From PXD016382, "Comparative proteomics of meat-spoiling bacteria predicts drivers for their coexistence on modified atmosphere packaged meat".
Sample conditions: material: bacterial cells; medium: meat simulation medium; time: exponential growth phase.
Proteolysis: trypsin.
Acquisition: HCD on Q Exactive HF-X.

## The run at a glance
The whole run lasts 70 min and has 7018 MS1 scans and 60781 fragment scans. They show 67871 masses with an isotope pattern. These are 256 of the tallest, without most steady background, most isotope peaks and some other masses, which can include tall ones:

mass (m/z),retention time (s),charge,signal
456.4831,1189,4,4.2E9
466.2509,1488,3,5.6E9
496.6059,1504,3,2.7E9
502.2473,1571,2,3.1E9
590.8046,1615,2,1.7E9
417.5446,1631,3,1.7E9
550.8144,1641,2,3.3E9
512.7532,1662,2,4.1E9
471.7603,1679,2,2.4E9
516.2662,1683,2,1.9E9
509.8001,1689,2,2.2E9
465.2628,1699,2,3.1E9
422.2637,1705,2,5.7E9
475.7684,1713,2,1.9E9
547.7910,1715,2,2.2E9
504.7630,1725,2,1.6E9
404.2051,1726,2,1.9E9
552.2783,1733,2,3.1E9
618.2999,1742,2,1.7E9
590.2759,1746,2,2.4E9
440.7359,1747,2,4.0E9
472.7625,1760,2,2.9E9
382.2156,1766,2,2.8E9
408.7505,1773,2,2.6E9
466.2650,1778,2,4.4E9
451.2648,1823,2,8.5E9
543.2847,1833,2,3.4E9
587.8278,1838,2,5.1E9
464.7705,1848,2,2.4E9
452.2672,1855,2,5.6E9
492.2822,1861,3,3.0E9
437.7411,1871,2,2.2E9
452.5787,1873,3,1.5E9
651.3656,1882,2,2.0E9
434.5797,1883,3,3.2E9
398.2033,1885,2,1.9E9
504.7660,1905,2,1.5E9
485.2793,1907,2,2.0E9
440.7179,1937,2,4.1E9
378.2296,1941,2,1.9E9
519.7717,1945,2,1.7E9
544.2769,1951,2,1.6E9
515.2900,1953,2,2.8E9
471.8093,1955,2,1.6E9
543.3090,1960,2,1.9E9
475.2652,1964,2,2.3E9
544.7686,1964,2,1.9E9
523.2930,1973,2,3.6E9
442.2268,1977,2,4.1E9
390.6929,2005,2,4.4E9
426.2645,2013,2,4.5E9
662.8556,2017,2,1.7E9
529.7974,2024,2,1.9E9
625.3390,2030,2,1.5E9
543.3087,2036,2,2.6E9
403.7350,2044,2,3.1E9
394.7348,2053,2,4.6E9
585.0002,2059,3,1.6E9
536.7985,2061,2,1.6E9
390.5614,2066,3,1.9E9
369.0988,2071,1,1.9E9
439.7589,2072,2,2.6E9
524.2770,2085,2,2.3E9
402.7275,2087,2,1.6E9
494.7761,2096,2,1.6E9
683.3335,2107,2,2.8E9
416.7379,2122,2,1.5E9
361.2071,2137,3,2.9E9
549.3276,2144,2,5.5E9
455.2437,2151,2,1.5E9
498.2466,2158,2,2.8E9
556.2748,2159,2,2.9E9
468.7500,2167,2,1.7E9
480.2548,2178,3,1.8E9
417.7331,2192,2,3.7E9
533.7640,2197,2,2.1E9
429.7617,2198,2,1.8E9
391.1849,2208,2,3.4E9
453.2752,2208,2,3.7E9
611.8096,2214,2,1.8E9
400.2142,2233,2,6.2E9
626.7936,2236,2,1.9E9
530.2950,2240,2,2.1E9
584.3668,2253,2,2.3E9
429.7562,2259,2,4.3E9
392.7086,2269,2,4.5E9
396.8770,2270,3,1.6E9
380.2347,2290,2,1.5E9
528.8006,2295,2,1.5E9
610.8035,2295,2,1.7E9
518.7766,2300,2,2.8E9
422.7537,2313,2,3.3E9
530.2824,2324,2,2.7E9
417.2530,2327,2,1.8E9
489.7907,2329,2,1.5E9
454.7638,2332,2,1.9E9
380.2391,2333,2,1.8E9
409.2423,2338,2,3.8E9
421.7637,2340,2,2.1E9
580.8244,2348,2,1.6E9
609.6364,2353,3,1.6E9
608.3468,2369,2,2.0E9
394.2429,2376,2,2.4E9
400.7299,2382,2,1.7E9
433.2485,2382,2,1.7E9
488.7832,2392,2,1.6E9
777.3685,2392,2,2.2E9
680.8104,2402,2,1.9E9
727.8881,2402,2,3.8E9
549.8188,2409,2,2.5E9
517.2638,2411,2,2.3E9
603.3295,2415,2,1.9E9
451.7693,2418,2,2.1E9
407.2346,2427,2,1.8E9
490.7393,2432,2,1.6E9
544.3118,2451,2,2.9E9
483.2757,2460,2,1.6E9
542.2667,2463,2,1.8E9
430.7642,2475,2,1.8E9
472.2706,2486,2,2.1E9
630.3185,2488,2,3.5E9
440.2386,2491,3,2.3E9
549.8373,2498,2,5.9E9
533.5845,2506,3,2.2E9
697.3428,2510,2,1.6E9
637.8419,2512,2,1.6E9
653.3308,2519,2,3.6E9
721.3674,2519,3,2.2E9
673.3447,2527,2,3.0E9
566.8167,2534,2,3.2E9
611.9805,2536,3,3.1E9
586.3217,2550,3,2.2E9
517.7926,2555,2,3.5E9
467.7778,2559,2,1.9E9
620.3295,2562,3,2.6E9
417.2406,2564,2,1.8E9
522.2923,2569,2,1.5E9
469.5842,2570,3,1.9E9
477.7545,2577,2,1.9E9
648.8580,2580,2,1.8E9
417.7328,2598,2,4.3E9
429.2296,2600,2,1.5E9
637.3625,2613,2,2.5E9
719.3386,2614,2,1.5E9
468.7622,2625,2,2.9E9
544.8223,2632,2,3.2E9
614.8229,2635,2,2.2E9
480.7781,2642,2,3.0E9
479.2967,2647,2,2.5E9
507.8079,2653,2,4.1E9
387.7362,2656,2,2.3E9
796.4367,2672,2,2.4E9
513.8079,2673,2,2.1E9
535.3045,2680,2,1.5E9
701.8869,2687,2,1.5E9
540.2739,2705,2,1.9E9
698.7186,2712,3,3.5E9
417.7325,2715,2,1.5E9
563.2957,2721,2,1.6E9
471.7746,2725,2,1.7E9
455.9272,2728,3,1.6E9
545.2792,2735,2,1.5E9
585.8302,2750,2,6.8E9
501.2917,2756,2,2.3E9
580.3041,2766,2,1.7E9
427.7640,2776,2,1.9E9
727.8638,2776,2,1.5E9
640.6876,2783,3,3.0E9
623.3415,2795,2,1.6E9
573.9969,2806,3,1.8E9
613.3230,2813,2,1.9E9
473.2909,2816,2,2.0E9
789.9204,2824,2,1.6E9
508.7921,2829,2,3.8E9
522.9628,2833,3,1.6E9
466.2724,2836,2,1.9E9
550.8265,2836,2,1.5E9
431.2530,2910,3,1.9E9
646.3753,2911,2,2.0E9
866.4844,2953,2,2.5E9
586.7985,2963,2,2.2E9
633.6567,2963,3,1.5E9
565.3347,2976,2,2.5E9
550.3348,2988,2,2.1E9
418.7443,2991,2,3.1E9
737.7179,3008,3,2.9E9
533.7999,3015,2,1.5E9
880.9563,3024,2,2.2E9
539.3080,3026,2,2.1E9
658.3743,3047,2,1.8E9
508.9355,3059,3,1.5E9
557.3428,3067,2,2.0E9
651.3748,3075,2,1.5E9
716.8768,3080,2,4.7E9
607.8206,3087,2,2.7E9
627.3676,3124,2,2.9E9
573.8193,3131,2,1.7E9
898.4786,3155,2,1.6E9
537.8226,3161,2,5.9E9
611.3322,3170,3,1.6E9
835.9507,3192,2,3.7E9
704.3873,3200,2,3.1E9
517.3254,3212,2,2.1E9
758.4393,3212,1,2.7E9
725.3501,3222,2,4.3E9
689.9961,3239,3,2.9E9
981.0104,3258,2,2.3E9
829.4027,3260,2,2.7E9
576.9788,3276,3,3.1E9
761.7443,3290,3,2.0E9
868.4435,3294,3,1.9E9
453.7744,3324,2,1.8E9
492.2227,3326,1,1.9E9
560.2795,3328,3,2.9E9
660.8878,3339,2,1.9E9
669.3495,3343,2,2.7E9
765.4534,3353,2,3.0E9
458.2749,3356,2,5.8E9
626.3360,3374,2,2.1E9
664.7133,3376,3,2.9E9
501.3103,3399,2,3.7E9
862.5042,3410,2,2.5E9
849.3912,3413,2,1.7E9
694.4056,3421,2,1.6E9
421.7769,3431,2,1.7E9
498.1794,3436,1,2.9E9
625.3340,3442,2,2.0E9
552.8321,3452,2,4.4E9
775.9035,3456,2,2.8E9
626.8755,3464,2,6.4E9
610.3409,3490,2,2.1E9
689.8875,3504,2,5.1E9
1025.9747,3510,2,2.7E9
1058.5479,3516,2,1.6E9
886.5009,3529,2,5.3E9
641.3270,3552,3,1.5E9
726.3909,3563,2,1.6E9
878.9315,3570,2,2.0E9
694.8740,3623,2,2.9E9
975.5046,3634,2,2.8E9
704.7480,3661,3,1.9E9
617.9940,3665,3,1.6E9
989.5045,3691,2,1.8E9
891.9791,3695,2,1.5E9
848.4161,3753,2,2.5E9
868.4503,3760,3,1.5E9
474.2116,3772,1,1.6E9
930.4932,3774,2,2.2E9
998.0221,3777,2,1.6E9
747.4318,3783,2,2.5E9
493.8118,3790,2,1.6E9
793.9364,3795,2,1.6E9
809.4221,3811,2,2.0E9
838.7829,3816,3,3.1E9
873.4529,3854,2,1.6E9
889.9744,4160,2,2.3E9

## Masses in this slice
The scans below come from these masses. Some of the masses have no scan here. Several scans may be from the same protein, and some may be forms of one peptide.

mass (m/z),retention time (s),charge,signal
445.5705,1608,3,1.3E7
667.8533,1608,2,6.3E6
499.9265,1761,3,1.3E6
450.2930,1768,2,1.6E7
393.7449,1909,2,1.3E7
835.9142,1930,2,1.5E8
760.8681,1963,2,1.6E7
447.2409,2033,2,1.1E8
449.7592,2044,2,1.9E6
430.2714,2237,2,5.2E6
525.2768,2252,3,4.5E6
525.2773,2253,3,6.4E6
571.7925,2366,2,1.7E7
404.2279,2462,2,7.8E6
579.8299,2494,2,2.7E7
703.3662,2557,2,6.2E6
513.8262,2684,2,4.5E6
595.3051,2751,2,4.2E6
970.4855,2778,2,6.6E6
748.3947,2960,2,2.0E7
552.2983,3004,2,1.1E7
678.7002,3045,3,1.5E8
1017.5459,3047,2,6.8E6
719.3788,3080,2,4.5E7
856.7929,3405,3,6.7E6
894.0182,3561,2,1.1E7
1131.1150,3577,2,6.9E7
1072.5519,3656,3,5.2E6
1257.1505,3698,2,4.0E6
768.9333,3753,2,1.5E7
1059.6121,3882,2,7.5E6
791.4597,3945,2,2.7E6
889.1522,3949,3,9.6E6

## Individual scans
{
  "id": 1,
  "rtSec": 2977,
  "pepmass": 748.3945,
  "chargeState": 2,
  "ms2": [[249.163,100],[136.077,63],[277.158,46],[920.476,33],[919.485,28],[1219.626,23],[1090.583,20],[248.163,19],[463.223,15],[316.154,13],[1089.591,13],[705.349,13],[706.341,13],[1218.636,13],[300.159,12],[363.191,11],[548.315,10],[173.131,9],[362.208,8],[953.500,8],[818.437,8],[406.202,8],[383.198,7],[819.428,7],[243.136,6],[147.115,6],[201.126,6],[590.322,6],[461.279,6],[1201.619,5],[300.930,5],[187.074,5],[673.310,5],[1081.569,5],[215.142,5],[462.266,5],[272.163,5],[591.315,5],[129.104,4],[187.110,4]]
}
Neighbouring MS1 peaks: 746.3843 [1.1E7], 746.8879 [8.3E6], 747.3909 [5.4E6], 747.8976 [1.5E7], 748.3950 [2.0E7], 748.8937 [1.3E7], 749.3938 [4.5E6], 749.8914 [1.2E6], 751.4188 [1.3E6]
Plausible peptides:
1) SLDVQSQFETTLK - good, 90%
From: YueI family protein (KII88_08665, A0AB35G1M2)
Ion assignments: {"129.10": "y1-H2O", "147.12": "y1", "173.13": "a2", "201.13": "b2", "316.15": "b3", "953.50": "y8", "1081.57": "y9"}
Probable co-eluting peptide: YLEGITIDEVNTK [z=2] - y2 248.16, b2 277.16, y3 362.21, b3 406.20, y4 461.28, b4 463.22, y5 590.32, y6 705.35, y7 818.44, y8 919.49, y10 1089.59, y11 1218.64

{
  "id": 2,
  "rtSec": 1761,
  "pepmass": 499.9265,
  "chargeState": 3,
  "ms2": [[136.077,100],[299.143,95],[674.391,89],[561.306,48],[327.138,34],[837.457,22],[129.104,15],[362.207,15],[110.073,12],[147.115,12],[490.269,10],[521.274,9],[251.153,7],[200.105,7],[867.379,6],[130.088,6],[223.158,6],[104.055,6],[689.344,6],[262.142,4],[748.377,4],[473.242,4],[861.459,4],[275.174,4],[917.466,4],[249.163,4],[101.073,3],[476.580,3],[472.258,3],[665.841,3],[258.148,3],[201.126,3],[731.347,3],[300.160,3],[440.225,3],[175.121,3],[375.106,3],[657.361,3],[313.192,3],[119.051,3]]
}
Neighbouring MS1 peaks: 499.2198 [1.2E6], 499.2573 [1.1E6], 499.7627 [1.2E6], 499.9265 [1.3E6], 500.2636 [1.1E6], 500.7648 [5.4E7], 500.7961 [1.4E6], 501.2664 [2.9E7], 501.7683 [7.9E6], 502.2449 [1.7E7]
Plausible peptides: no confident match

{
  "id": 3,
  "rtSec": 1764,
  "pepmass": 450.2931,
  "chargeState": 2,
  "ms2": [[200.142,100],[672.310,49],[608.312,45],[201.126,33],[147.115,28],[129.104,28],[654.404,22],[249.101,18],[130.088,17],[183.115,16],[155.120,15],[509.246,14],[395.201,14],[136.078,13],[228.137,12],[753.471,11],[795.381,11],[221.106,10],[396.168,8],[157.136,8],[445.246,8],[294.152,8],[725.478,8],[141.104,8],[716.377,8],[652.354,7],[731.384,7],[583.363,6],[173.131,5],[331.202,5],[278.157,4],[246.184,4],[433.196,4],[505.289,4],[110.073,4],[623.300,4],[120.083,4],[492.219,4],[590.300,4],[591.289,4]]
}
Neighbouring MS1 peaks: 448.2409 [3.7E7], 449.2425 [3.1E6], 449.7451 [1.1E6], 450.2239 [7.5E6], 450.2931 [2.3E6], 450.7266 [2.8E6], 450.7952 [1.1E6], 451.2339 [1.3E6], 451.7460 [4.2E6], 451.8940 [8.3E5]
Plausible peptides:
1) ERVVVAVK - good, 90%
From: YueI family protein (KII88_08665, A0AB35G1M2)
Ion assignments: {"129.10": "y1-H2O", "130.09": "y1-NH3", "147.12": "y1", "246.18": "y2", "583.36": "b5", "654.40": "b6", "725.48": "a7", "753.47": "b7"}

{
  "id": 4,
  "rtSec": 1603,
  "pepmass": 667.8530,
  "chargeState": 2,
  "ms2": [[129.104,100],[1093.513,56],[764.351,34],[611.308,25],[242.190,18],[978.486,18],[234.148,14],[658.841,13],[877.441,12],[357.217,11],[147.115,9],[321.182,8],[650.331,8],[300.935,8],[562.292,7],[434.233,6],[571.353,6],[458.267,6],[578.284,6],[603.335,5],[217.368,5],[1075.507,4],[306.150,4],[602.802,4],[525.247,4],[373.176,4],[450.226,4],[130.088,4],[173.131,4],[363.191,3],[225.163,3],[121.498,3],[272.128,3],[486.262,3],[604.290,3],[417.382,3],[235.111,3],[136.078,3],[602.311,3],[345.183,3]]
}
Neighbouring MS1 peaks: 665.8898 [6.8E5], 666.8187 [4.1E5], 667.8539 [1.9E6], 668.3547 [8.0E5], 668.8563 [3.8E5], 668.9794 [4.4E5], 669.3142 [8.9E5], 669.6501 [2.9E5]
Plausible peptides:
1) LKDTLGEQESSK - firm, 99%
From: ABC transporter permease (KII88_08685, A0AB35G0U7)
Ion assignments: {"129.10": "y1-H2O", "130.09": "y1-NH3", "147.12": "y1", "225.16": "b2-NH3", "234.15": "y2", "242.19": "b2", "321.18": "y3", "345.18": "int. KDT", "357.22": "b3", "434.23": "b8-H2O++", "450.23": "y4", "458.27": "b4", "571.35": "b5", "578.28": "y5", "602.31": "y11-H2O++", "602.80": "y11-NH3++", "611.31": "y11++", "658.84": "precursor-H2O++", "764.35": "y7", "877.44": "y8", "978.49": "y9", "1075.51": "y10-H2O", "1093.51": "y10"}

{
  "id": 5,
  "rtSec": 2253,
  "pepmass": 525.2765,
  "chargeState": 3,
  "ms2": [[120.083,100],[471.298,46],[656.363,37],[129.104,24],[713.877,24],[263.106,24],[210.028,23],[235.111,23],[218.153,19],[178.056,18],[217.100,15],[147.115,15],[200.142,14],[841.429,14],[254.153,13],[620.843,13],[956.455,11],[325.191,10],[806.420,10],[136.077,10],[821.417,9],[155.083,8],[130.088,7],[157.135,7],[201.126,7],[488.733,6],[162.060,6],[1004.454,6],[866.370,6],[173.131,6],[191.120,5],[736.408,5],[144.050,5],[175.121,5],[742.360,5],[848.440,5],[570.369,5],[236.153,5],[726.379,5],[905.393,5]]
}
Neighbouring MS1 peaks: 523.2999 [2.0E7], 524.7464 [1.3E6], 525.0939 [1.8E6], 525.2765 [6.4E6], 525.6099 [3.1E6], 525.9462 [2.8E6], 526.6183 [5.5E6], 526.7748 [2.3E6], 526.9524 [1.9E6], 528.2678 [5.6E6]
Plausible peptides:
1) FDAGERDNVVPGVAK - firm, 99%
From: Dipeptidase PepV (pepV, A0AB35G0P2)
Ion assignments: {"120.08": "imm(F)", "129.10": "y1-H2O", "130.09": "y1-NH3", "147.12": "y1", "155.08": "int. PG", "200.14": "y2-H2O", "201.13": "y2-NH3", "218.15": "y2", "235.11": "a2", "236.15": "y5++", "254.15": "int. VPG", "263.11": "b2", "325.19": "int. PGVA", "471.30": "y5", "570.37": "y6", "620.84": "y12++", "656.36": "y13++", "713.88": "y14++", "905.39": "b8", "1004.45": "b9"}

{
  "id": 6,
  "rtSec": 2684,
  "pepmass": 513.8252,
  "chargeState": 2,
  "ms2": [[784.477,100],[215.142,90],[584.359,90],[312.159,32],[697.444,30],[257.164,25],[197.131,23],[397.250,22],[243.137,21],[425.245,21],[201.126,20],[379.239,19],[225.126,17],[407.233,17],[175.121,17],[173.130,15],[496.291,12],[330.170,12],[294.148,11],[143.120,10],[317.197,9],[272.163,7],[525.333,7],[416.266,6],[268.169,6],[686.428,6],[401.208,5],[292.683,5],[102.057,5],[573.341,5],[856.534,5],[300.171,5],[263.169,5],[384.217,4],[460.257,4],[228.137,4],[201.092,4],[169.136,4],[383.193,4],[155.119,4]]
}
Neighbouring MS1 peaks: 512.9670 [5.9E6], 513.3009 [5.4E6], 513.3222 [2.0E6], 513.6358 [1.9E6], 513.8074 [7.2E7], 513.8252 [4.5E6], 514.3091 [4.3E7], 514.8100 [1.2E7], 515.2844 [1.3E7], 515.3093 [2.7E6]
Plausible peptides:
1) AVGILIGAQGK - good, 90%
From: PTS system mannose/fructose/sorbose family transporter subunit IID (KII88_07940, A0AB35G0J8)
Ion assignments: {"143.12": "a2", "228.14": "b3", "460.26": "y5", "573.34": "y6", "686.43": "y7", "856.53": "y9"}
Probable co-eluting peptide: ELSLAPVAAR [z=2] - y1 175.12, b2 243.14, y3 317.20, b3 330.17, y4 416.27, y6 584.36, y7 697.44, y8 784.48

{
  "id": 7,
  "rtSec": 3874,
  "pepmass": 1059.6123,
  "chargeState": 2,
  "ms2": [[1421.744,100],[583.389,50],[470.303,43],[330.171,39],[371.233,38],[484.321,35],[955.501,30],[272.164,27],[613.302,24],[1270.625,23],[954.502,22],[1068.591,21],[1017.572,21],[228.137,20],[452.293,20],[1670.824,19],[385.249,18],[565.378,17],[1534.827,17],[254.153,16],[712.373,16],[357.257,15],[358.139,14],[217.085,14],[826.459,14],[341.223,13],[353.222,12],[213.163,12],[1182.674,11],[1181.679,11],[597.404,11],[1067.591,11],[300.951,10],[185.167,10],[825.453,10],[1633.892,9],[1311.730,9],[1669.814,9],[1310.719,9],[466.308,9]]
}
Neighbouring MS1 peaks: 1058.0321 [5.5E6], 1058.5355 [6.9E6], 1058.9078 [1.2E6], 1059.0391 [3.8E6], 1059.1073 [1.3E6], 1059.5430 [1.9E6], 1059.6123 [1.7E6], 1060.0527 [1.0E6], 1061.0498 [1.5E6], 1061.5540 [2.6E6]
Plausible peptides:
1) ISAIVVIPSALTSQLSDFQK at M+1 - good, 90%
From: ABC transporter permease (KII88_08685, A0AB35G0U7)
Ion assignments: {"254.15": "b3-H2O", "272.16": "b3", "357.26": "a4", "371.23": "int. SAIV", "385.25": "b4", "466.31": "b5-H2O", "484.32": "b5", "565.38": "b6-H2O", "583.39": "b6", "1421.74": "y13", "1534.83": "y14", "1633.89": "y15"}

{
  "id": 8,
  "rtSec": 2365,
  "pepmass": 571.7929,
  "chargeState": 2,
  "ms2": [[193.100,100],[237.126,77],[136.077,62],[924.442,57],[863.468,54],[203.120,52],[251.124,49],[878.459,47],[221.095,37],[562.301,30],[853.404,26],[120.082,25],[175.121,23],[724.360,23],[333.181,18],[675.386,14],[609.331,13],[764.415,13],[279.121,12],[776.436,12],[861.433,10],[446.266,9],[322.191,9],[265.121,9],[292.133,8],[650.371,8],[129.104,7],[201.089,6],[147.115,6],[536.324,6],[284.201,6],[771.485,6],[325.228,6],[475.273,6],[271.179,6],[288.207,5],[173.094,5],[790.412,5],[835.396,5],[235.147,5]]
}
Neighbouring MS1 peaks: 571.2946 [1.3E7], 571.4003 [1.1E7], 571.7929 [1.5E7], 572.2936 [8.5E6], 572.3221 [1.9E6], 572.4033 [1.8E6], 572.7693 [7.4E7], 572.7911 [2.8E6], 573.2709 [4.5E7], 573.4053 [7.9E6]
Plausible peptides:
1) TYNNNTIFR - firm, 99%
From: Amino acid ABC transporter ATP-binding protein (KII88_03190, A0AB35FYW8)
Ion assignments: {"120.08": "imm(F)", "136.08": "imm(Y)", "175.12": "y1", "237.13": "a2", "265.12": "b2", "322.19": "y2", "536.32": "y4", "650.37": "y5", "764.42": "y6", "861.43": "y7-NH3", "878.46": "y7"}
Probable co-eluting peptide: GYAEDYLGEK [z=2] - y1 147.12, b2 221.10, b3 292.13, y3 333.18, y4 446.27, y5 609.33, y6 724.36, y7 853.40, y8 924.44

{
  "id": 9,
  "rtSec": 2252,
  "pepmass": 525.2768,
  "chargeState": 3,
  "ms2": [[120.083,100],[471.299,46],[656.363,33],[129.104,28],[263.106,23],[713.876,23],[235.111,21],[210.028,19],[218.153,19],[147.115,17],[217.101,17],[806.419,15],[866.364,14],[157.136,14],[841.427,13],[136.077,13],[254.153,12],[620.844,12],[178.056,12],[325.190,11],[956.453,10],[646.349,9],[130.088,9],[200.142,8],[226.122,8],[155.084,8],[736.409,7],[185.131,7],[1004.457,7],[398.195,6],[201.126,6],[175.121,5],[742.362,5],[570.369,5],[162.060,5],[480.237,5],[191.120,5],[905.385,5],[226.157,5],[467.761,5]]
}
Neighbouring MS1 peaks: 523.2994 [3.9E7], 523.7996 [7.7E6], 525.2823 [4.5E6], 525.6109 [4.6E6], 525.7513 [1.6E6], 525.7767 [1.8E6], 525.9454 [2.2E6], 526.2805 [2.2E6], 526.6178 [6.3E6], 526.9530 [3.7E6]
Same precursor as scan 5 and at about the same time. Shared peaks include scan 5's b9, y1, y2, y5, y6, y12++, y13++ and y14++.
Plausible peptides:
1) FDAGERDNVVPGVAK - firm, 99%
From: Dipeptidase PepV (pepV, A0AB35G0P2)
Ion assignments: {"120.08": "imm(F)", "129.10": "y1-H2O", "130.09": "y1-NH3", "147.12": "y1", "155.08": "int. PG", "200.14": "y2-H2O", "201.13": "y2-NH3", "218.15": "y2", "235.11": "a2", "254.15": "int. VPG", "263.11": "b2", "325.19": "int. PGVA", "471.30": "y5", "570.37": "y6", "620.84": "y12++", "656.36": "y13++", "713.88": "y14++", "905.39": "b8", "1004.46": "b9"}

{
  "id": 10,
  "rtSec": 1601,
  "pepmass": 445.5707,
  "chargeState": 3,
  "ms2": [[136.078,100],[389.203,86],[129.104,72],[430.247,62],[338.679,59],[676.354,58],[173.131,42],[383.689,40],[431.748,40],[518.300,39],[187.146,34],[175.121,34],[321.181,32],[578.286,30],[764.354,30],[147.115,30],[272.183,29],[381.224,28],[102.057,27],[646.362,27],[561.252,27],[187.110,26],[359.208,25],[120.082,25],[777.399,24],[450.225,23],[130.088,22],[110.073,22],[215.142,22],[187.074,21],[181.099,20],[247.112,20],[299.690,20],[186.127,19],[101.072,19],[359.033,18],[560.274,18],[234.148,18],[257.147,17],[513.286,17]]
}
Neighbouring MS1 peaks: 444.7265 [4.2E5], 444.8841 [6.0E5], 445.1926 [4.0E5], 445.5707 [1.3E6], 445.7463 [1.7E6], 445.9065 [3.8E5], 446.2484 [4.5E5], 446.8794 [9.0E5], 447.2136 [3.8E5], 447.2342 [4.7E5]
Same neutral mass as scan 4, at another charge and at about the same time. Shared peaks include that scan's y1, y2, y3, y4, y5 and y7.
Plausible peptides:
1) LKDTLGEQESSK - firm, 99%
From: ABC transporter permease (KII88_08685, A0AB35G0U7)
Ion assignments: {"101.07": "imm(Q)", "102.06": "imm(E)", "129.10": "y1-H2O", "130.09": "y1-NH3", "147.12": "y1", "234.15": "y2", "321.18": "y3", "450.23": "y4", "560.27": "y5-H2O", "578.29": "y5", "764.35": "y7"}

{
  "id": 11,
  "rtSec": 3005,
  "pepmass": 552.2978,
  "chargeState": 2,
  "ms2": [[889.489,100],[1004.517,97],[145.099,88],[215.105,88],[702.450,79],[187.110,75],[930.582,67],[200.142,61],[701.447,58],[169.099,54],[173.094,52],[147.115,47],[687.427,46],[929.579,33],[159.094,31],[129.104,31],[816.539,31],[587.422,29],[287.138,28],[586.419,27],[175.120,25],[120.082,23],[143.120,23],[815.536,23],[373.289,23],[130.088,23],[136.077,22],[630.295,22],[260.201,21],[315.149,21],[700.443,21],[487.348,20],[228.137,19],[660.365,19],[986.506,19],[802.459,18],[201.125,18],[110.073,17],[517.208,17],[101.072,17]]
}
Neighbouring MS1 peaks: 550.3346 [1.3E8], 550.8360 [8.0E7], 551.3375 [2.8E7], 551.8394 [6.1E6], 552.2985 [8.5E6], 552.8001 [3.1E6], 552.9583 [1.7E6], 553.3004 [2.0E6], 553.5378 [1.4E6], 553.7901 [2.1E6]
Plausible peptides:
1) VDSDWQLLK - firm, 99%
From: Dipeptidase PepV (pepV, A0AB35G0P2)
Ion assignments: {"101.07": "imm(Q)", "129.10": "y1-H2O", "130.09": "y1-NH3", "147.12": "y1", "159.09": "imm(W)", "187.11": "a2", "215.11": "b2", "260.20": "y2", "373.29": "y3", "517.21": "int. SDWQ", "687.43": "y5", "802.46": "y6", "889.49": "y7", "986.51": "y8-H2O", "1004.52": "y8"}

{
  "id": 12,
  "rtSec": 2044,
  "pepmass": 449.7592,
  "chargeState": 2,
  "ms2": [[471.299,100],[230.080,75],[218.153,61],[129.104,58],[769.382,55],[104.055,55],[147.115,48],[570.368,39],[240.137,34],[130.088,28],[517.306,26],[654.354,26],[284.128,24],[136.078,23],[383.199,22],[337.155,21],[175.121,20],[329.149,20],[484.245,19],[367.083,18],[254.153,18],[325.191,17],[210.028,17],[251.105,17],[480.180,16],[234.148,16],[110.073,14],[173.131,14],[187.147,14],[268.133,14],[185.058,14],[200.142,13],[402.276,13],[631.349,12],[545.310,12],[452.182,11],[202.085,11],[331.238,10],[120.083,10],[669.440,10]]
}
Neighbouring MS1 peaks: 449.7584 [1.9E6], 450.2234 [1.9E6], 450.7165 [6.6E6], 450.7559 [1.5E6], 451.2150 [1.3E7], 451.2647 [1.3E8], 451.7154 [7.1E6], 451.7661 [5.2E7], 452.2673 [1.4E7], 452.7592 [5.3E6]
Relative to scan 5, this peptide measures about 675.30 Da lighter. Recurring here: that scan's y1, y2, y5 and y6. Moved by the same mass: that scan's b9 to 329.15 (b3 here).
Plausible peptides:
1) DNVVPGVAK - firm, 99%
From: Dipeptidase PepV (pepV, A0AB35G0P2)
Ion assignments: {"129.10": "y1-H2O", "130.09": "y1-NH3", "147.12": "y1", "200.14": "y2-H2O", "202.09": "a2", "218.15": "y2", "230.08": "b2", "254.15": "int. VPG", "325.19": "int. PGVA", "329.15": "b3", "471.30": "y5", "570.37": "y6", "669.44": "y7"}

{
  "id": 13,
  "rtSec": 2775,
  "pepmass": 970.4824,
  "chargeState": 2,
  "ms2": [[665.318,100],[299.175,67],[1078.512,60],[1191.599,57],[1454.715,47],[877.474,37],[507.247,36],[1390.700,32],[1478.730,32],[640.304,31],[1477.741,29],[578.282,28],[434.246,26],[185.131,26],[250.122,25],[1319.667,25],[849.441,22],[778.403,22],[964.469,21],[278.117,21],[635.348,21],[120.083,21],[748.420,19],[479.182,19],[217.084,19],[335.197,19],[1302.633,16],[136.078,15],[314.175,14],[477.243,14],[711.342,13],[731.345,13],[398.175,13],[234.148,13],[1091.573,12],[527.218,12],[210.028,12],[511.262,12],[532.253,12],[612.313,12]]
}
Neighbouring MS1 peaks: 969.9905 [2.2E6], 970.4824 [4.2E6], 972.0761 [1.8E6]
Plausible peptides:
1) LANYSAQLNDAISAGDTSK at M+1 - good, 95%
2) LAN(deam)YSAQLNDAISAGDTSK - speculative, 5%
Deamidation and a 13C precursor both add about 1 Da.
From: ABC transporter permease (KII88_08685, A0AB35G0U7)
Ion assignments for the leading candidate: {"136.08": "imm(Y)", "185.13": "b2", "217.08": "int. DT", "234.15": "y2", "250.12": "int. NY-CO", "278.12": "int. NY", "299.18": "b3", "335.20": "y3", "507.25": "y5", "578.28": "y6", "665.32": "y7", "731.35": "b7-NH3", "778.40": "y8", "849.44": "y9", "964.47": "y10", "1078.51": "y11", "1191.60": "y12", "1302.63": "y13-NH3", "1319.67": "y13", "1390.70": "y14", "1477.74": "y15"}

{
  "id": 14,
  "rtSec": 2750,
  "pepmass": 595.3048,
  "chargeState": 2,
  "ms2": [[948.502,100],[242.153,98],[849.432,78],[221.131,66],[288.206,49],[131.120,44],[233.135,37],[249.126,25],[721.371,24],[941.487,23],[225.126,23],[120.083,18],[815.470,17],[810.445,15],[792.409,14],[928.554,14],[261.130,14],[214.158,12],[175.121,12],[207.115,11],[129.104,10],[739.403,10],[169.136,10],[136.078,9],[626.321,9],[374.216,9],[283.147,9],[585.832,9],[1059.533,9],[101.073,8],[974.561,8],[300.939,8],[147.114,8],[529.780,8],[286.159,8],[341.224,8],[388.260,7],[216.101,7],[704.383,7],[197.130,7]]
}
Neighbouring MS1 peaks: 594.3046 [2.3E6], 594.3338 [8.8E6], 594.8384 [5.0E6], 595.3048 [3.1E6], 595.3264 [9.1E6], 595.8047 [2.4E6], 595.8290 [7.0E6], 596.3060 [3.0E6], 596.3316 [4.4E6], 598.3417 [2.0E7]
Plausible peptides:
1) TFMAINYTTK - firm, 99%
From: ABC transporter permease (KII88_08685, A0AB35G0U7)
Ion assignments: {"120.08": "imm(F)", "129.10": "y1-H2O", "136.08": "imm(Y)", "147.11": "y1", "221.13": "a2", "249.13": "b2", "626.32": "y5", "739.40": "y6", "810.45": "y7", "941.49": "y8"}

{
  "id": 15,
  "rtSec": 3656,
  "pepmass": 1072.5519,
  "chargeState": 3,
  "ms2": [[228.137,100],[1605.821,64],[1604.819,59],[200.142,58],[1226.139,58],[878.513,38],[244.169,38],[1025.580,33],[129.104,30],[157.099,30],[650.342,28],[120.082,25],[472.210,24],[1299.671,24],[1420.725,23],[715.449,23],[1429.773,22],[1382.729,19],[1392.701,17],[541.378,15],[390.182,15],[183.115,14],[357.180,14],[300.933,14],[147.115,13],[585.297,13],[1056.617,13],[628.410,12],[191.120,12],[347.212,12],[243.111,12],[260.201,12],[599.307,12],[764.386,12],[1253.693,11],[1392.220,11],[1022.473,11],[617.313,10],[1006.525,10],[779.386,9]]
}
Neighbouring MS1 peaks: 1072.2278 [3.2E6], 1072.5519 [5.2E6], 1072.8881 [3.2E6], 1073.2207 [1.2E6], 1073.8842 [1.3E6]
Plausible peptides:
1) GVAFGGQFPNVEVMSHQPDEYVLLENIPK at M+1 - good, 90%
From: Dipeptidase PepV (pepV, A0AB35G0P2)
Ion assignments: {"120.08": "imm(F)", "129.10": "a2", "147.12": "y1", "157.10": "b2", "200.14": "a3", "228.14": "b3", "243.11": "int. GGQ", "244.17": "y2", "357.18": "int. LEN", "390.18": "int. FGGQ", "599.31": "b7-H2O", "617.31": "b7", "764.39": "b8", "1006.53": "y17++", "1226.14": "y21++", "1299.67": "y22++", "1392.22": "y24++", "1420.73": "y25++", "1429.77": "y12"}

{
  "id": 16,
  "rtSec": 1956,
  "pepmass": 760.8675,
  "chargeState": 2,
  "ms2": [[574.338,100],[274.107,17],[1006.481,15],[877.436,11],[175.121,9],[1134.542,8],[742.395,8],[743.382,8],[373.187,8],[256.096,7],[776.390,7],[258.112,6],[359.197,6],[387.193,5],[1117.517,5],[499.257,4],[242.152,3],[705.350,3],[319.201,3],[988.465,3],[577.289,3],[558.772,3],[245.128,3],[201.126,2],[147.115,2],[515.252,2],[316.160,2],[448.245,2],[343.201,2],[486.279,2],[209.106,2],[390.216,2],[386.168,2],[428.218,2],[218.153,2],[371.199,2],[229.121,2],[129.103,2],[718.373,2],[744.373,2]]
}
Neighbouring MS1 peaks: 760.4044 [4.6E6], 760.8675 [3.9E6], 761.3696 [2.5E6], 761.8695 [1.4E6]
Plausible peptides:
1) ASDLQETAQEETAK - firm, 99%
From: ABC transporter permease (KII88_08685, A0AB35G0U7)
Ion assignments: {"129.10": "y1-H2O", "147.12": "y1", "201.13": "y2-NH3", "218.15": "y2", "256.10": "b3-H2O", "274.11": "b3", "319.20": "y3", "359.20": "a4", "371.20": "int. LQE", "387.19": "b4", "448.25": "y4", "515.25": "b5", "558.77": "y10-H2O++", "577.29": "y5", "705.35": "y6", "776.39": "y7", "877.44": "y8", "988.47": "y9-H2O", "1006.48": "y9", "1117.52": "y10-NH3", "1134.54": "y10"}

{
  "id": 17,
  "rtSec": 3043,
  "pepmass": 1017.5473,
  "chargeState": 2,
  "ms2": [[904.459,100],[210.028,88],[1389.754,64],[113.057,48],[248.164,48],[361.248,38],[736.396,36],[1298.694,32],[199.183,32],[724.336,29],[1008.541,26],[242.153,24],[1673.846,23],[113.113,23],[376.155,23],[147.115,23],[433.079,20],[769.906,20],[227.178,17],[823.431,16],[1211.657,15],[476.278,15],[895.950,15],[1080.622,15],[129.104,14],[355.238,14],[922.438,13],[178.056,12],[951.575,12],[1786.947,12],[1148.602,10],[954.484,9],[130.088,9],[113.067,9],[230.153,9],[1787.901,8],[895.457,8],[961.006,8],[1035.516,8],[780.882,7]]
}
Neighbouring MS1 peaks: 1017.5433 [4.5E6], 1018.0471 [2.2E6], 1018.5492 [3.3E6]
Plausible peptides:
1) ILPGDRVTVEMSPYDLTK - firm, 99%
From: Translation initiation factor IF-1 (infA, A0AB35G0H3)
Ion assignments: {"129.10": "y1-H2O", "130.09": "y1-NH3", "147.12": "y1", "199.18": "a2", "227.18": "b2", "230.15": "y2-H2O", "248.16": "y2", "361.25": "y3", "376.16": "int. PYD", "476.28": "y4", "736.40": "y6", "769.91": "y13++", "823.43": "y7", "895.46": "y16-H2O++", "895.95": "y16-NH3++", "904.46": "y16++", "951.58": "b9", "961.01": "y17++", "1008.54": "precursor-H2O++", "1080.62": "b10", "1211.66": "b11", "1298.69": "b12", "1673.85": "b15"}

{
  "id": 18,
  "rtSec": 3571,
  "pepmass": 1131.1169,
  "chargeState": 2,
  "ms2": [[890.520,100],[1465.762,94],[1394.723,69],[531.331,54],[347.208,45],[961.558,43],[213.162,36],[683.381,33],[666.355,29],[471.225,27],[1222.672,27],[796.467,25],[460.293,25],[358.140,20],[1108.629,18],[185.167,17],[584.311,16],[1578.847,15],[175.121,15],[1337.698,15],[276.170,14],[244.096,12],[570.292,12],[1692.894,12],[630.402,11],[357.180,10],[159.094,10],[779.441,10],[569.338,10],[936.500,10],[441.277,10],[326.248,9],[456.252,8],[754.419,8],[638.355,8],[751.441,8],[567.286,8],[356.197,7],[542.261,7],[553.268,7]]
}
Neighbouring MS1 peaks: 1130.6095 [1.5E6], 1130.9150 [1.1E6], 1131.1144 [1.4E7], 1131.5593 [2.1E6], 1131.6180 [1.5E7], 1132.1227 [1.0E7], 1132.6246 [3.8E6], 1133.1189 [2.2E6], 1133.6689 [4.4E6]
Plausible peptides:
1) VLIDQNIAGDNFAPYVAIATR - firm, 99%
From: YueI family protein (KII88_08665, A0AB35G1M2)
Ion assignments: {"175.12": "y1", "185.17": "a2", "213.16": "b2", "244.10": "int. DQ", "276.17": "y2", "326.25": "b3", "347.21": "y3", "356.20": "int. QNI", "357.18": "int. IDQ", "358.14": "int. DQN", "441.28": "b4", "460.29": "y4", "471.23": "int. IDQN", "531.33": "y5", "569.34": "b5", "630.40": "y6", "666.36": "b6-NH3", "683.38": "b6", "779.44": "b7-NH3", "796.47": "b7", "890.52": "y8", "961.56": "y9", "1108.63": "y10", "1222.67": "y11", "1337.70": "y12", "1394.72": "y13", "1465.76": "y14", "1578.85": "y15", "1692.89": "y16"}

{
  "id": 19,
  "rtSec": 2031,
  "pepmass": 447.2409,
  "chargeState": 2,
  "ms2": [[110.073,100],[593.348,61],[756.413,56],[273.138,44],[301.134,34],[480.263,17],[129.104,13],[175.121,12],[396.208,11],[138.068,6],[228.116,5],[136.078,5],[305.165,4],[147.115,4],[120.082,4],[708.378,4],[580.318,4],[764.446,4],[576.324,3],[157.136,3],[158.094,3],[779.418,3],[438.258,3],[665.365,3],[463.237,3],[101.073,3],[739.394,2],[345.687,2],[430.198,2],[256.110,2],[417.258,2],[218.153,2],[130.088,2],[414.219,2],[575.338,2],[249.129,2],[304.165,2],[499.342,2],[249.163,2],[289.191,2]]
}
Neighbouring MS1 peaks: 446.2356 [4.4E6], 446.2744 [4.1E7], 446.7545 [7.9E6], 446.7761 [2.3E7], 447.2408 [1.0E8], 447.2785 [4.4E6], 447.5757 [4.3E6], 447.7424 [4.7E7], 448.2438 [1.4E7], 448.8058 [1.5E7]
Plausible peptides:
1) HYLGTFR - firm, 99%
From: YueI family protein (KII88_08665, A0AB35G1M2)
Ion assignments: {"110.07": "imm(H)", "120.08": "imm(F)", "136.08": "imm(Y)", "158.09": "y1-NH3", "175.12": "y1", "249.13": "int. TF", "273.14": "a2", "301.13": "b2", "305.17": "y2-NH3", "396.21": "b3-H2O", "414.22": "b3", "463.24": "y4-NH3", "480.26": "y4", "575.34": "y5-H2O", "576.32": "y5-NH3", "593.35": "y5", "739.39": "y6-NH3", "756.41": "y6"}

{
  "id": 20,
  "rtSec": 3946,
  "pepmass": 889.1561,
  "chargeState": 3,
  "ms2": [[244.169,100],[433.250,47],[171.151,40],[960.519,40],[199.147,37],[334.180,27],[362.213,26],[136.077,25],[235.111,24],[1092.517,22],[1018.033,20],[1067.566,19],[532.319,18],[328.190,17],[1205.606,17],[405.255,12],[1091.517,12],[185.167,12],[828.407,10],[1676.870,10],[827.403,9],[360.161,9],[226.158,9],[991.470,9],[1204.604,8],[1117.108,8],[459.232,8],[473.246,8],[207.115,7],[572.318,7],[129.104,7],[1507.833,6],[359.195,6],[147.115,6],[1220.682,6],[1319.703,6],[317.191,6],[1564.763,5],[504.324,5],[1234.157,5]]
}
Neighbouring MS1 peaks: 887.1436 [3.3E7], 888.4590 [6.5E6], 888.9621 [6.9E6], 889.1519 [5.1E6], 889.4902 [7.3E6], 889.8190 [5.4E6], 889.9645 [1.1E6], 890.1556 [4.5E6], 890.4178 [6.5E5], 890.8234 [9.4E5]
Plausible peptides:
1) VVYAVVDPSEVSTVQHIIQEIDPK - good, 90%
From: YitT family protein (KII88_06285, A0AB35G0M0)
Ion assignments: {"129.10": "y1-H2O", "136.08": "imm(Y)", "147.12": "y1", "171.15": "a2", "199.15": "b2", "207.12": "int. YA-CO", "226.16": "y2-H2O", "235.11": "int. YA", "244.17": "y2", "334.18": "int. VYA", "359.20": "y3", "362.21": "b3", "405.26": "a4", "433.25": "b4", "504.32": "a5", "532.32": "b5", "960.52": "y17++", "1018.03": "y18++", "1067.57": "y19++", "1117.11": "y20++", "1220.68": "y10", "1234.16": "y22++", "1507.83": "y13"}
Probable co-eluting peptide: LVDMLITYGFAEFEK [z=2] - b3 328.19, b4 459.23, b5 572.32, y7 827.40, y9 1091.52, y10 1204.60

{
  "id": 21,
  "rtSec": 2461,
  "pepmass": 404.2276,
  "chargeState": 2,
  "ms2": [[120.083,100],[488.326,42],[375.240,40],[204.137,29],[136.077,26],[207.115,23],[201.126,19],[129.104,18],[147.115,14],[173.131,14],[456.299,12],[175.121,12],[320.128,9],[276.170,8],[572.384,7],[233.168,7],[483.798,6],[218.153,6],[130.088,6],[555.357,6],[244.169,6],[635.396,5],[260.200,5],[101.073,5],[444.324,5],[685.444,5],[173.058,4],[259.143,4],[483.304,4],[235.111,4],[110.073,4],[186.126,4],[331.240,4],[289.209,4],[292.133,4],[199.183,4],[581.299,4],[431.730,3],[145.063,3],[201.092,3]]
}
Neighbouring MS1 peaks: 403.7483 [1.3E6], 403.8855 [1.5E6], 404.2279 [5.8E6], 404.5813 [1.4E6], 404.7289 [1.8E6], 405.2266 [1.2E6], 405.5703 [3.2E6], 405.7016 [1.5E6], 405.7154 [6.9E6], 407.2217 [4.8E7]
Plausible peptides:
1) DGFIVTR - firm, 99%
From: Dipeptidase PepV (pepV, A0AB35G0P2)
Ion assignments: {"120.08": "imm(F)", "145.06": "a2", "173.06": "b2", "173.13": "int. VT-CO", "175.12": "y1", "201.13": "int. VT", "259.14": "y2-NH3", "276.17": "y2", "292.13": "a3", "320.13": "b3", "375.24": "y3", "488.33": "y4", "635.40": "y5"}

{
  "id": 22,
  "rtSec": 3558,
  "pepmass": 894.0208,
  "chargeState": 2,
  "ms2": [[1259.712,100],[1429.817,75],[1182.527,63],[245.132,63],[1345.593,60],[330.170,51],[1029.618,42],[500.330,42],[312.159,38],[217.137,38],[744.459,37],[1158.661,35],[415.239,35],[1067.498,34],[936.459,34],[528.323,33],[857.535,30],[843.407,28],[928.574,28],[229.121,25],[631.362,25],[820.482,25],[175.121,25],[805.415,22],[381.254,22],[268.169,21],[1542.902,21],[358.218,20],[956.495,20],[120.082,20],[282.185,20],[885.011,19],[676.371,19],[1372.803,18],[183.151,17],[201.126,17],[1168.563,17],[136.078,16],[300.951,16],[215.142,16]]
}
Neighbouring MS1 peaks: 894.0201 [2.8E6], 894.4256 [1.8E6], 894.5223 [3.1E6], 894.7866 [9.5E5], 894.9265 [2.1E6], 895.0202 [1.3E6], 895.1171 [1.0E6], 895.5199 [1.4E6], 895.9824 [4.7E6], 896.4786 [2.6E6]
Plausible peptides:
1) FPIGITETAILTQVQR - firm, 99%
From: Dipeptidase PepV (pepV, A0AB35G0P2)
Ion assignments: {"120.08": "imm(F)", "175.12": "y1", "215.14": "int. IT", "217.14": "a2", "245.13": "b2", "268.17": "int. PIG", "358.22": "b3", "381.25": "int. PIGI", "415.24": "b4", "500.33": "a5", "528.32": "b5", "631.36": "y5", "820.48": "y15++", "857.54": "y7", "885.01": "precursor-H2O++", "928.57": "y8", "1029.62": "y9", "1158.66": "y10", "1259.71": "y11", "1372.80": "y12", "1429.82": "y13", "1542.90": "y14"}
Probable co-eluting peptide: IDTLYDMMETEVTAR [z=2] - b2 229.12, b3 330.17, y6 676.37, y7 805.42, y8 936.46, y9 1067.50, y10 1182.53, y11 1345.59

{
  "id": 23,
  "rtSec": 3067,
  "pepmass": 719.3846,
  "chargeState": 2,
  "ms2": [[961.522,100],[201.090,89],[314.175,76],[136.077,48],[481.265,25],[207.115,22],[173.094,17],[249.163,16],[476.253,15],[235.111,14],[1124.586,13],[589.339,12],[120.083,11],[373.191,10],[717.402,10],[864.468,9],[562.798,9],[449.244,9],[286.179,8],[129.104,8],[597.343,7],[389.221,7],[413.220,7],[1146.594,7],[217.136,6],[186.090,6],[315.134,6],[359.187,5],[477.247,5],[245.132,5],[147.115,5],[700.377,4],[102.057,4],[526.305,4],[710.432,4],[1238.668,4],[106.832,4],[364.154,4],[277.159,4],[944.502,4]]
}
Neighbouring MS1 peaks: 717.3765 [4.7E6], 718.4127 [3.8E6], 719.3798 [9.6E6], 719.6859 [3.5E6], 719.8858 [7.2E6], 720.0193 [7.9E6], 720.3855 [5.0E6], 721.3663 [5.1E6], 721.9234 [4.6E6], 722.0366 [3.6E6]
Plausible peptides:
1) AELYPFQLSGGQK - firm, 99%
From: Amino acid ABC transporter ATP-binding protein (KII88_03190, A0AB35FYW8)
Ion assignments: {"102.06": "imm(E)", "120.08": "imm(F)", "129.10": "y1-H2O", "136.08": "imm(Y)", "147.12": "y1", "173.09": "a2", "186.09": "int. GQ", "201.09": "b2", "217.14": "int. PF-CO", "245.13": "int. PF", "249.16": "int. LY-CO", "277.16": "int. LY", "286.18": "a3", "314.18": "b3", "373.19": "int. PFQ", "389.22": "y4", "476.25": "y5", "481.27": "y9++", "562.80": "y10++", "589.34": "y6", "700.38": "y7-NH3", "717.40": "y7", "864.47": "y8", "944.50": "b8-H2O", "961.52": "y9", "1124.59": "y10"}

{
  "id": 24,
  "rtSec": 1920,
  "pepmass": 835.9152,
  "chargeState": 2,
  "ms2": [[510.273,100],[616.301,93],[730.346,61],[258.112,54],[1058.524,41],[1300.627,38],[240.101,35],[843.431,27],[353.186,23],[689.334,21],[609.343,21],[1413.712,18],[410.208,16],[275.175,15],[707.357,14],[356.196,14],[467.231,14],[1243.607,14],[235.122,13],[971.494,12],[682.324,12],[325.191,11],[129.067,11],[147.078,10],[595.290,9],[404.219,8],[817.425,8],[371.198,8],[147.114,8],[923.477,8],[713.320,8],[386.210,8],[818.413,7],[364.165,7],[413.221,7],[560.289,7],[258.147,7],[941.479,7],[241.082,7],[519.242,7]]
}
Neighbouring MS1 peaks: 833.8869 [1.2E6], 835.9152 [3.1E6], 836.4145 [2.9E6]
Plausible peptides:
1) EQLGGQSQINPDEQK - firm, 99%
From: YueI family protein (KII88_08665, A0AB35G1M2)
Ion assignments: {"147.11": "y1", "240.10": "b2-H2O", "241.08": "b2-NH3", "258.11": "b2", "258.15": "y2-NH3", "275.18": "y2", "325.19": "int. INP", "353.19": "b3-H2O", "356.20": "int. QIN", "371.20": "b3", "386.21": "y3-H2O", "404.22": "y3", "410.21": "b4-H2O", "467.23": "b5-H2O", "595.29": "b6-H2O", "616.30": "y5", "682.32": "b7-H2O", "707.36": "y13++", "713.32": "y6-NH3", "730.35": "y6", "843.43": "y7", "923.48": "b9-H2O", "941.48": "b9", "971.49": "y8", "1058.52": "y9", "1243.61": "y11", "1300.63": "y12", "1413.71": "y13"}

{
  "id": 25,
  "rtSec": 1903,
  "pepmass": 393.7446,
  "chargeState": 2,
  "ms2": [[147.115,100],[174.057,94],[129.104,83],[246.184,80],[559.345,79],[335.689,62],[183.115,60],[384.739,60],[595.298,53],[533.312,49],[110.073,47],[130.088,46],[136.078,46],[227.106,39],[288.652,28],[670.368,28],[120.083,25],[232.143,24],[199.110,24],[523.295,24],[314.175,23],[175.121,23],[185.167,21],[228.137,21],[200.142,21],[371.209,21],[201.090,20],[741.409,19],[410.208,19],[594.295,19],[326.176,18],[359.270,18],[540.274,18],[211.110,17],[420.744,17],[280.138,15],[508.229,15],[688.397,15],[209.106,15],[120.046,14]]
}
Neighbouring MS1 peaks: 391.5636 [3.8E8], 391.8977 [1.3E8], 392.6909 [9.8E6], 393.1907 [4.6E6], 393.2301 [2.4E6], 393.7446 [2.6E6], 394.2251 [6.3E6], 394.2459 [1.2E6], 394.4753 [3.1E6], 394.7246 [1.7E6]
Plausible peptides:
1) QVAEIVK - good, 95%
From: Amino acid ABC transporter ATP-binding protein (KII88_03190, A0AB35FYW8)
Ion assignments: {"129.10": "y1-H2O", "130.09": "y1-NH3", "147.12": "y1", "200.14": "a2", "211.11": "b2-NH3", "228.14": "b2", "246.18": "y2", "314.18": "int. AEI", "359.27": "y3", "384.74": "precursor-H2O++", "410.21": "b4-H2O", "523.30": "b5-H2O"}
Probable co-eluting peptide: AGHNQLIVAHGSTLR [z=4] - y1 175.12, b5 508.23, y5 533.31, y6 670.37, y7 741.41

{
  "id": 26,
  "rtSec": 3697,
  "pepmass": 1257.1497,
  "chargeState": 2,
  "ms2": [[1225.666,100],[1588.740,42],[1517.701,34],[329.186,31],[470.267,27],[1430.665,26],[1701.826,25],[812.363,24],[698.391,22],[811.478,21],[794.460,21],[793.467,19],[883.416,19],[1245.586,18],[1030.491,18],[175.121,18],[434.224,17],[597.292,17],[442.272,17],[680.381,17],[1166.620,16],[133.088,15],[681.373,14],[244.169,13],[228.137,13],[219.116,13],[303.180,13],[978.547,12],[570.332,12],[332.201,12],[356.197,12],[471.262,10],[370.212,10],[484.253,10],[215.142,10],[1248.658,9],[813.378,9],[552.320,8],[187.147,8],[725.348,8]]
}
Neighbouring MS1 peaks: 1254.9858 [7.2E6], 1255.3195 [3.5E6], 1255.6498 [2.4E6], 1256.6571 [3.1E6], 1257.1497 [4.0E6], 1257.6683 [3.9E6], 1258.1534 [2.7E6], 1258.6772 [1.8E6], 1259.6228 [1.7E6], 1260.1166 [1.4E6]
Plausible peptides:
1) TINLQQIIASGQSQFASQYMQR at M+1 - firm, 99%
From: ABC transporter permease (KII88_08685, A0AB35G0U7)
Ion assignments: {"175.12": "y1", "187.15": "a2", "215.14": "b2", "219.12": "int. FA", "228.14": "int. IN", "303.18": "y2", "329.19": "b3", "356.20": "int. NLQ", "370.21": "int. LQQ", "434.22": "y3", "442.27": "b4", "552.32": "b5-H2O", "570.33": "b5", "597.29": "y4", "680.38": "b6-H2O", "698.39": "b6", "725.35": "y5", "793.47": "b7-H2O", "811.48": "b7", "883.42": "y7", "1030.49": "y8", "1245.59": "y10", "1430.67": "y12", "1517.70": "y13", "1588.74": "y14", "1701.83": "y15"}

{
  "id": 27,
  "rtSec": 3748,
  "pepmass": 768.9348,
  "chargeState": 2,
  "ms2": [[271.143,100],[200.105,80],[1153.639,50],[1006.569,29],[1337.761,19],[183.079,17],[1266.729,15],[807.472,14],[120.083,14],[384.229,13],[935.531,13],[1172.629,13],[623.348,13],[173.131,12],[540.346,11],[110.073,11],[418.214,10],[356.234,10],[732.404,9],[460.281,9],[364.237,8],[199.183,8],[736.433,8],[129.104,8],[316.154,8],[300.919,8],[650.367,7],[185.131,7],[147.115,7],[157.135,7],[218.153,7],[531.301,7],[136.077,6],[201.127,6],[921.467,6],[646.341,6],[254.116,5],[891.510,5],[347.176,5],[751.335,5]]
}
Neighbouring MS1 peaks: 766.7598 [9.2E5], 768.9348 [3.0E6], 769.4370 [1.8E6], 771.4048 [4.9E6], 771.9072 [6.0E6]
Plausible peptides:
1) AQAIFAQALYELAK - firm, 99%
From: Dipeptidase PepV (pepV, A0AB35G0P2)
Ion assignments: {"120.08": "imm(F)", "129.10": "y1-H2O", "136.08": "imm(Y)", "147.12": "y1", "157.14": "int. AI-CO", "183.08": "b2-NH3", "185.13": "int. AI", "200.11": "b2", "201.13": "y2-NH3", "218.15": "y2", "254.12": "b3-NH3", "271.14": "b3", "347.18": "int. FAQ", "356.23": "a4", "384.23": "b4", "418.21": "int. FAQA", "460.28": "y4", "531.30": "b5", "623.35": "y5", "736.43": "y6", "807.47": "y7", "935.53": "y8", "1006.57": "y9", "1153.64": "y10", "1266.73": "y11", "1337.76": "y12"}

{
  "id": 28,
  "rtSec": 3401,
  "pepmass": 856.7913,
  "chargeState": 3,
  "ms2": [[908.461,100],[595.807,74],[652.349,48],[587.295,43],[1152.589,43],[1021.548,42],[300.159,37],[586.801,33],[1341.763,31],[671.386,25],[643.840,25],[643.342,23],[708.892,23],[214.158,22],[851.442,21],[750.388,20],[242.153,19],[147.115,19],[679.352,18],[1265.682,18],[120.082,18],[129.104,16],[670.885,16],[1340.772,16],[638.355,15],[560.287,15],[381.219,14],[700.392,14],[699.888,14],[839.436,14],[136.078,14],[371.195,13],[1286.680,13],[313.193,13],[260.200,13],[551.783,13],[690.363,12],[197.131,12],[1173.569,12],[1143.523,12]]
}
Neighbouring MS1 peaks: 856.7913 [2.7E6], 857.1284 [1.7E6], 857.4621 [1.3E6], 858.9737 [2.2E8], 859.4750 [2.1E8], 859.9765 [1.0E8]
Plausible peptides:
1) QLAQALNHENALLMIGTANSSMLK - firm, 99%
From: ABC transporter permease (KII88_08685, A0AB35G0U7)
Ion assignments: {"129.10": "y1-H2O", "147.12": "y1", "214.16": "a2", "242.15": "b2", "260.20": "y2", "313.19": "b3", "560.29": "b10++", "586.80": "b11-H2O++", "587.30": "b11-NH3++", "595.81": "b11++", "643.34": "b12-H2O++", "643.84": "b12-NH3++", "652.35": "b12++", "679.35": "y6", "699.89": "b13-H2O++", "700.39": "b13-H2O++ M+1", "708.89": "b13++", "750.39": "y7", "851.44": "y8", "908.46": "y9", "1021.55": "y10", "1152.59": "y11", "1173.57": "b11-NH3", "1265.68": "y12"}

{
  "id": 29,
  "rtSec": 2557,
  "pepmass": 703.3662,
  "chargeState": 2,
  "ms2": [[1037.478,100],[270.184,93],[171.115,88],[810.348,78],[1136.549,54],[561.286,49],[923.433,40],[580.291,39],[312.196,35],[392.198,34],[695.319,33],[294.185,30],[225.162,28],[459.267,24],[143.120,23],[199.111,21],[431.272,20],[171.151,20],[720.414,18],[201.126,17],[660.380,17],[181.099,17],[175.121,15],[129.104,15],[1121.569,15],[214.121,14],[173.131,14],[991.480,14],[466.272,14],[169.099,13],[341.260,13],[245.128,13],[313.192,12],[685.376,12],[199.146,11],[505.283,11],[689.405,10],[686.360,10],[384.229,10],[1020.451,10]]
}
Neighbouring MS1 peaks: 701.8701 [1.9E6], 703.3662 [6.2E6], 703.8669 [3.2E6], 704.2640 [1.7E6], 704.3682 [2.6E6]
Plausible peptides:
1) VAVVNLDDGGQYR - firm, 99%
From: ABC transporter permease (KII88_08685, A0AB35G0U7)
Ion assignments: {"143.12": "a2", "171.12": "b2", "171.15": "int. VV-CO", "175.12": "y1", "199.15": "int. VV", "214.12": "int. VN", "270.18": "b3", "313.19": "int. VVN", "384.23": "int. AVVN", "466.27": "b5-NH3", "580.29": "y5", "695.32": "y6", "810.35": "y7", "923.43": "y8", "1020.45": "y9-NH3", "1037.48": "y9", "1136.55": "y10"}

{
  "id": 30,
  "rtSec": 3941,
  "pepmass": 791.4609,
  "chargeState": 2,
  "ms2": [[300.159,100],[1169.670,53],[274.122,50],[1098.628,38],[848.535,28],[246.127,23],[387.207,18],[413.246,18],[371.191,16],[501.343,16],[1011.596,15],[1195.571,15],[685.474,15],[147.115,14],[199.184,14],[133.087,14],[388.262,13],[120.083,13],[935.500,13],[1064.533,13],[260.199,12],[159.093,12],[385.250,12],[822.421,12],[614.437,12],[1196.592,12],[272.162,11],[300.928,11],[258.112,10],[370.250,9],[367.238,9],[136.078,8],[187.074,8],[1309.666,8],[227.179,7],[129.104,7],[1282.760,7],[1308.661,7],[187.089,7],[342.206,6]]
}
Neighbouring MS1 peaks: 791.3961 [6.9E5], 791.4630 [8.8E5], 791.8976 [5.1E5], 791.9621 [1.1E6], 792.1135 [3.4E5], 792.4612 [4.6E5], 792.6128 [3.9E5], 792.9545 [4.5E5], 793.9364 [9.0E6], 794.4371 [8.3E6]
Plausible peptides:
1) ADLIASYYALLQLK - firm, 99%
From: Dipeptidase PepV (pepV, A0AB35G0P2)
Ion assignments: {"129.10": "y1-H2O", "136.08": "imm(Y)", "147.12": "y1", "187.07": "b2", "199.18": "int. LI-CO", "227.18": "int. LI", "260.20": "y2", "272.16": "a3", "300.16": "b3", "342.21": "int. DLI", "370.25": "y3-H2O", "385.25": "a4", "388.26": "y3", "413.25": "b4", "501.34": "y4", "614.44": "y5", "685.47": "y6", "848.54": "y7", "1011.60": "y8", "1098.63": "y9", "1169.67": "y10", "1282.76": "y11"}

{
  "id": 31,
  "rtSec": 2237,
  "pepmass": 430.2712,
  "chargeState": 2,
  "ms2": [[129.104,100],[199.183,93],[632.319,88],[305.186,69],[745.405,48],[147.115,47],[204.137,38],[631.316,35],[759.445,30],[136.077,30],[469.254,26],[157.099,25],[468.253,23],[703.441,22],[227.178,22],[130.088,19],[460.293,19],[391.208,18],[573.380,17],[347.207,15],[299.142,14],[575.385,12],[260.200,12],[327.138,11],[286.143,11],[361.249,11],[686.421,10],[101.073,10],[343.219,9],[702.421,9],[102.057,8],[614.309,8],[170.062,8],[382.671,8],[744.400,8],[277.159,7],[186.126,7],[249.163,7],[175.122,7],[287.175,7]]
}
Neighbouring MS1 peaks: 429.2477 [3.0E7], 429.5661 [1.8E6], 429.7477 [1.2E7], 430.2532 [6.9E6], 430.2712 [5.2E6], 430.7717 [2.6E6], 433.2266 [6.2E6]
Plausible peptides:
1) GVQTITIK - good, 90%
From: Dipeptidase PepV (pepV, A0AB35G0P2)
Ion assignments: {"101.07": "imm(Q)", "129.10": "a2", "130.09": "y1-NH3", "147.12": "y1", "157.10": "b2", "260.20": "y2", "343.22": "y6-H2O++", "361.25": "y3", "575.39": "y5", "686.42": "y6-NH3", "703.44": "y6"}
Probable co-eluting peptide: VGELIATR [z=2] - y1 175.12, b3 286.14, y3 347.21, y4 460.29, y5 573.38, y6 702.42, y7 759.45

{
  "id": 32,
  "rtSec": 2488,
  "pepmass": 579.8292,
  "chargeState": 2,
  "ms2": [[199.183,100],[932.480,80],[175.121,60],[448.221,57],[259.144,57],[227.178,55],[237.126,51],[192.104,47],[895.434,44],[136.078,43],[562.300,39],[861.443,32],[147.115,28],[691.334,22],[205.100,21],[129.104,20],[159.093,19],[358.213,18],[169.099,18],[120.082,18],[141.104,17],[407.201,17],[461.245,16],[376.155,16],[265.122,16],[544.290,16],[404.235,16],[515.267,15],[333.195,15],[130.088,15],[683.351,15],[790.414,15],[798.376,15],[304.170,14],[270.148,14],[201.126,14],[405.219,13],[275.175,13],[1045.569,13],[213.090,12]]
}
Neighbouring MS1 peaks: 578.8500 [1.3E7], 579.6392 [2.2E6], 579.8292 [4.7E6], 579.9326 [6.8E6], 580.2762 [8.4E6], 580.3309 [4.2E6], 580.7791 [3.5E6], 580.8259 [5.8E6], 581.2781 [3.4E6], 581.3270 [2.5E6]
Plausible peptides:
1) ILAGLETADAGK - firm, 99%
From: Amino acid ABC transporter ATP-binding protein (KII88_03190, A0AB35FYW8)
Ion assignments: {"129.10": "y1-H2O", "130.09": "y1-NH3", "147.12": "y1", "199.18": "a2", "227.18": "b2", "275.18": "y3", "461.25": "y5", "691.33": "y7", "861.44": "y9", "932.48": "y10", "1045.57": "y11"}

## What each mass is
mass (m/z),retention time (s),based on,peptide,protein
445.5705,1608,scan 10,LKDTLGEQESSK,ABC transporter permease (A0AB35G0U7)
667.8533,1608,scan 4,LKDTLGEQESSK,ABC transporter permease (A0AB35G0U7)
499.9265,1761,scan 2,not assigned,-
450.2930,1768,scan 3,ERVVVAVK,YueI family protein (A0AB35G1M2)
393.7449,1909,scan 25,QVAEIVK,Amino acid ABC transporter ATP-binding protein (A0AB35FYW8)
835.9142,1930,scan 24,EQLGGQSQINPDEQK,YueI family protein (A0AB35G1M2)
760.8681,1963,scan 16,ASDLQETAQEETAK,ABC transporter permease (A0AB35G0U7)
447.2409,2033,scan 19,HYLGTFR,YueI family protein (A0AB35G1M2)
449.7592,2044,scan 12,DNVVPGVAK,pepV
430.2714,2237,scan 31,GVQTITIK,pepV
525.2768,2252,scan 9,FDAGERDNVVPGVAK,pepV
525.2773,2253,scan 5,FDAGERDNVVPGVAK,pepV
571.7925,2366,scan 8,TYNNNTIFR,Amino acid ABC transporter ATP-binding protein (A0AB35FYW8)
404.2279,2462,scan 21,DGFIVTR,pepV
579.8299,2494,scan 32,ILAGLETADAGK,Amino acid ABC transporter ATP-binding protein (A0AB35FYW8)
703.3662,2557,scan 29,VAVVNLDDGGQYR,ABC transporter permease (A0AB35G0U7)
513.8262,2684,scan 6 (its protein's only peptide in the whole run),AVGILIGAQGK,PTS system mannose/fructose/sorbose family transporter subunit IID (A0AB35G0J8) (rests on one peptide)
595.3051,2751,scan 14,TFMAINYTTK,ABC transporter permease (A0AB35G0U7)
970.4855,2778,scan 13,LANYSAQLNDAISAGDTSK at M+1,ABC transporter permease (A0AB35G0U7)
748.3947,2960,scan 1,SLDVQSQFETTLK,YueI family protein (A0AB35G1M2)
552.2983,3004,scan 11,VDSDWQLLK,pepV
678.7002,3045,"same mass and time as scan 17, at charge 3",ILPGDRVTVEMSPYDLTK,infA
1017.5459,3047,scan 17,ILPGDRVTVEMSPYDLTK,infA
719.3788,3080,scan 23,AELYPFQLSGGQK,Amino acid ABC transporter ATP-binding protein (A0AB35FYW8)
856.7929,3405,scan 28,QLAQALNHENALLMIGTANSSMLK,ABC transporter permease (A0AB35G0U7)
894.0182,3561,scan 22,FPIGITETAILTQVQR,pepV
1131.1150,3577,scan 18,VLIDQNIAGDNFAPYVAIATR,YueI family protein (A0AB35G1M2)
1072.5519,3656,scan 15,GVAFGGQFPNVEVMSHQPDEYVLLENIPK at M+1,pepV
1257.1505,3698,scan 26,TINLQQIIASGQSQFASQYMQR at M+1,ABC transporter permease (A0AB35G0U7)
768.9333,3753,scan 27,AQAIFAQALYELAK,pepV
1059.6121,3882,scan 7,ISAIVVIPSALTSQLSDFQK at M+1,ABC transporter permease (A0AB35G0U7)
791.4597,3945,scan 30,ADLIASYYALLQLK,pepV
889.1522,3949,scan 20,VVYAVVDPSEVSTVQHIIQEIDPK,YitT family protein (A0AB35G0M0)

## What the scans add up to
- Scans 1, 3, 18, 19 and 24: 5 peptides of YueI family protein (KII88_08665, A0AB35G1M2). These scans cover residues 10-39, 45-57 and 64-84 of its 123 residues.
- Scans 4, 7, 10, 13, 14, 16, 26, 28 and 29: 8 peptides of ABC transporter permease (KII88_08685, A0AB35G0U7). These scans cover residues 47-59, 78-87, 99-118, 122-167, 199-231 and 292-303 of its 514 residues.
- Scans 5, 9, 11, 12, 15, 21, 22, 27, 30 and 31: 9 peptides of Dipeptidase PepV (pepV, A0AB35G0P2). These scans cover residues 62-68, 129-142, 195-202, 209-232, 363-378 and 439-481 of its 481 residues.
- Scans 8, 23, 25 and 32: 4 peptides of Amino acid ABC transporter ATP-binding protein (KII88_03190, A0AB35FYW8). These scans cover residues 10-18, 46-57, 127-139 and 171-177 of its 212 residues.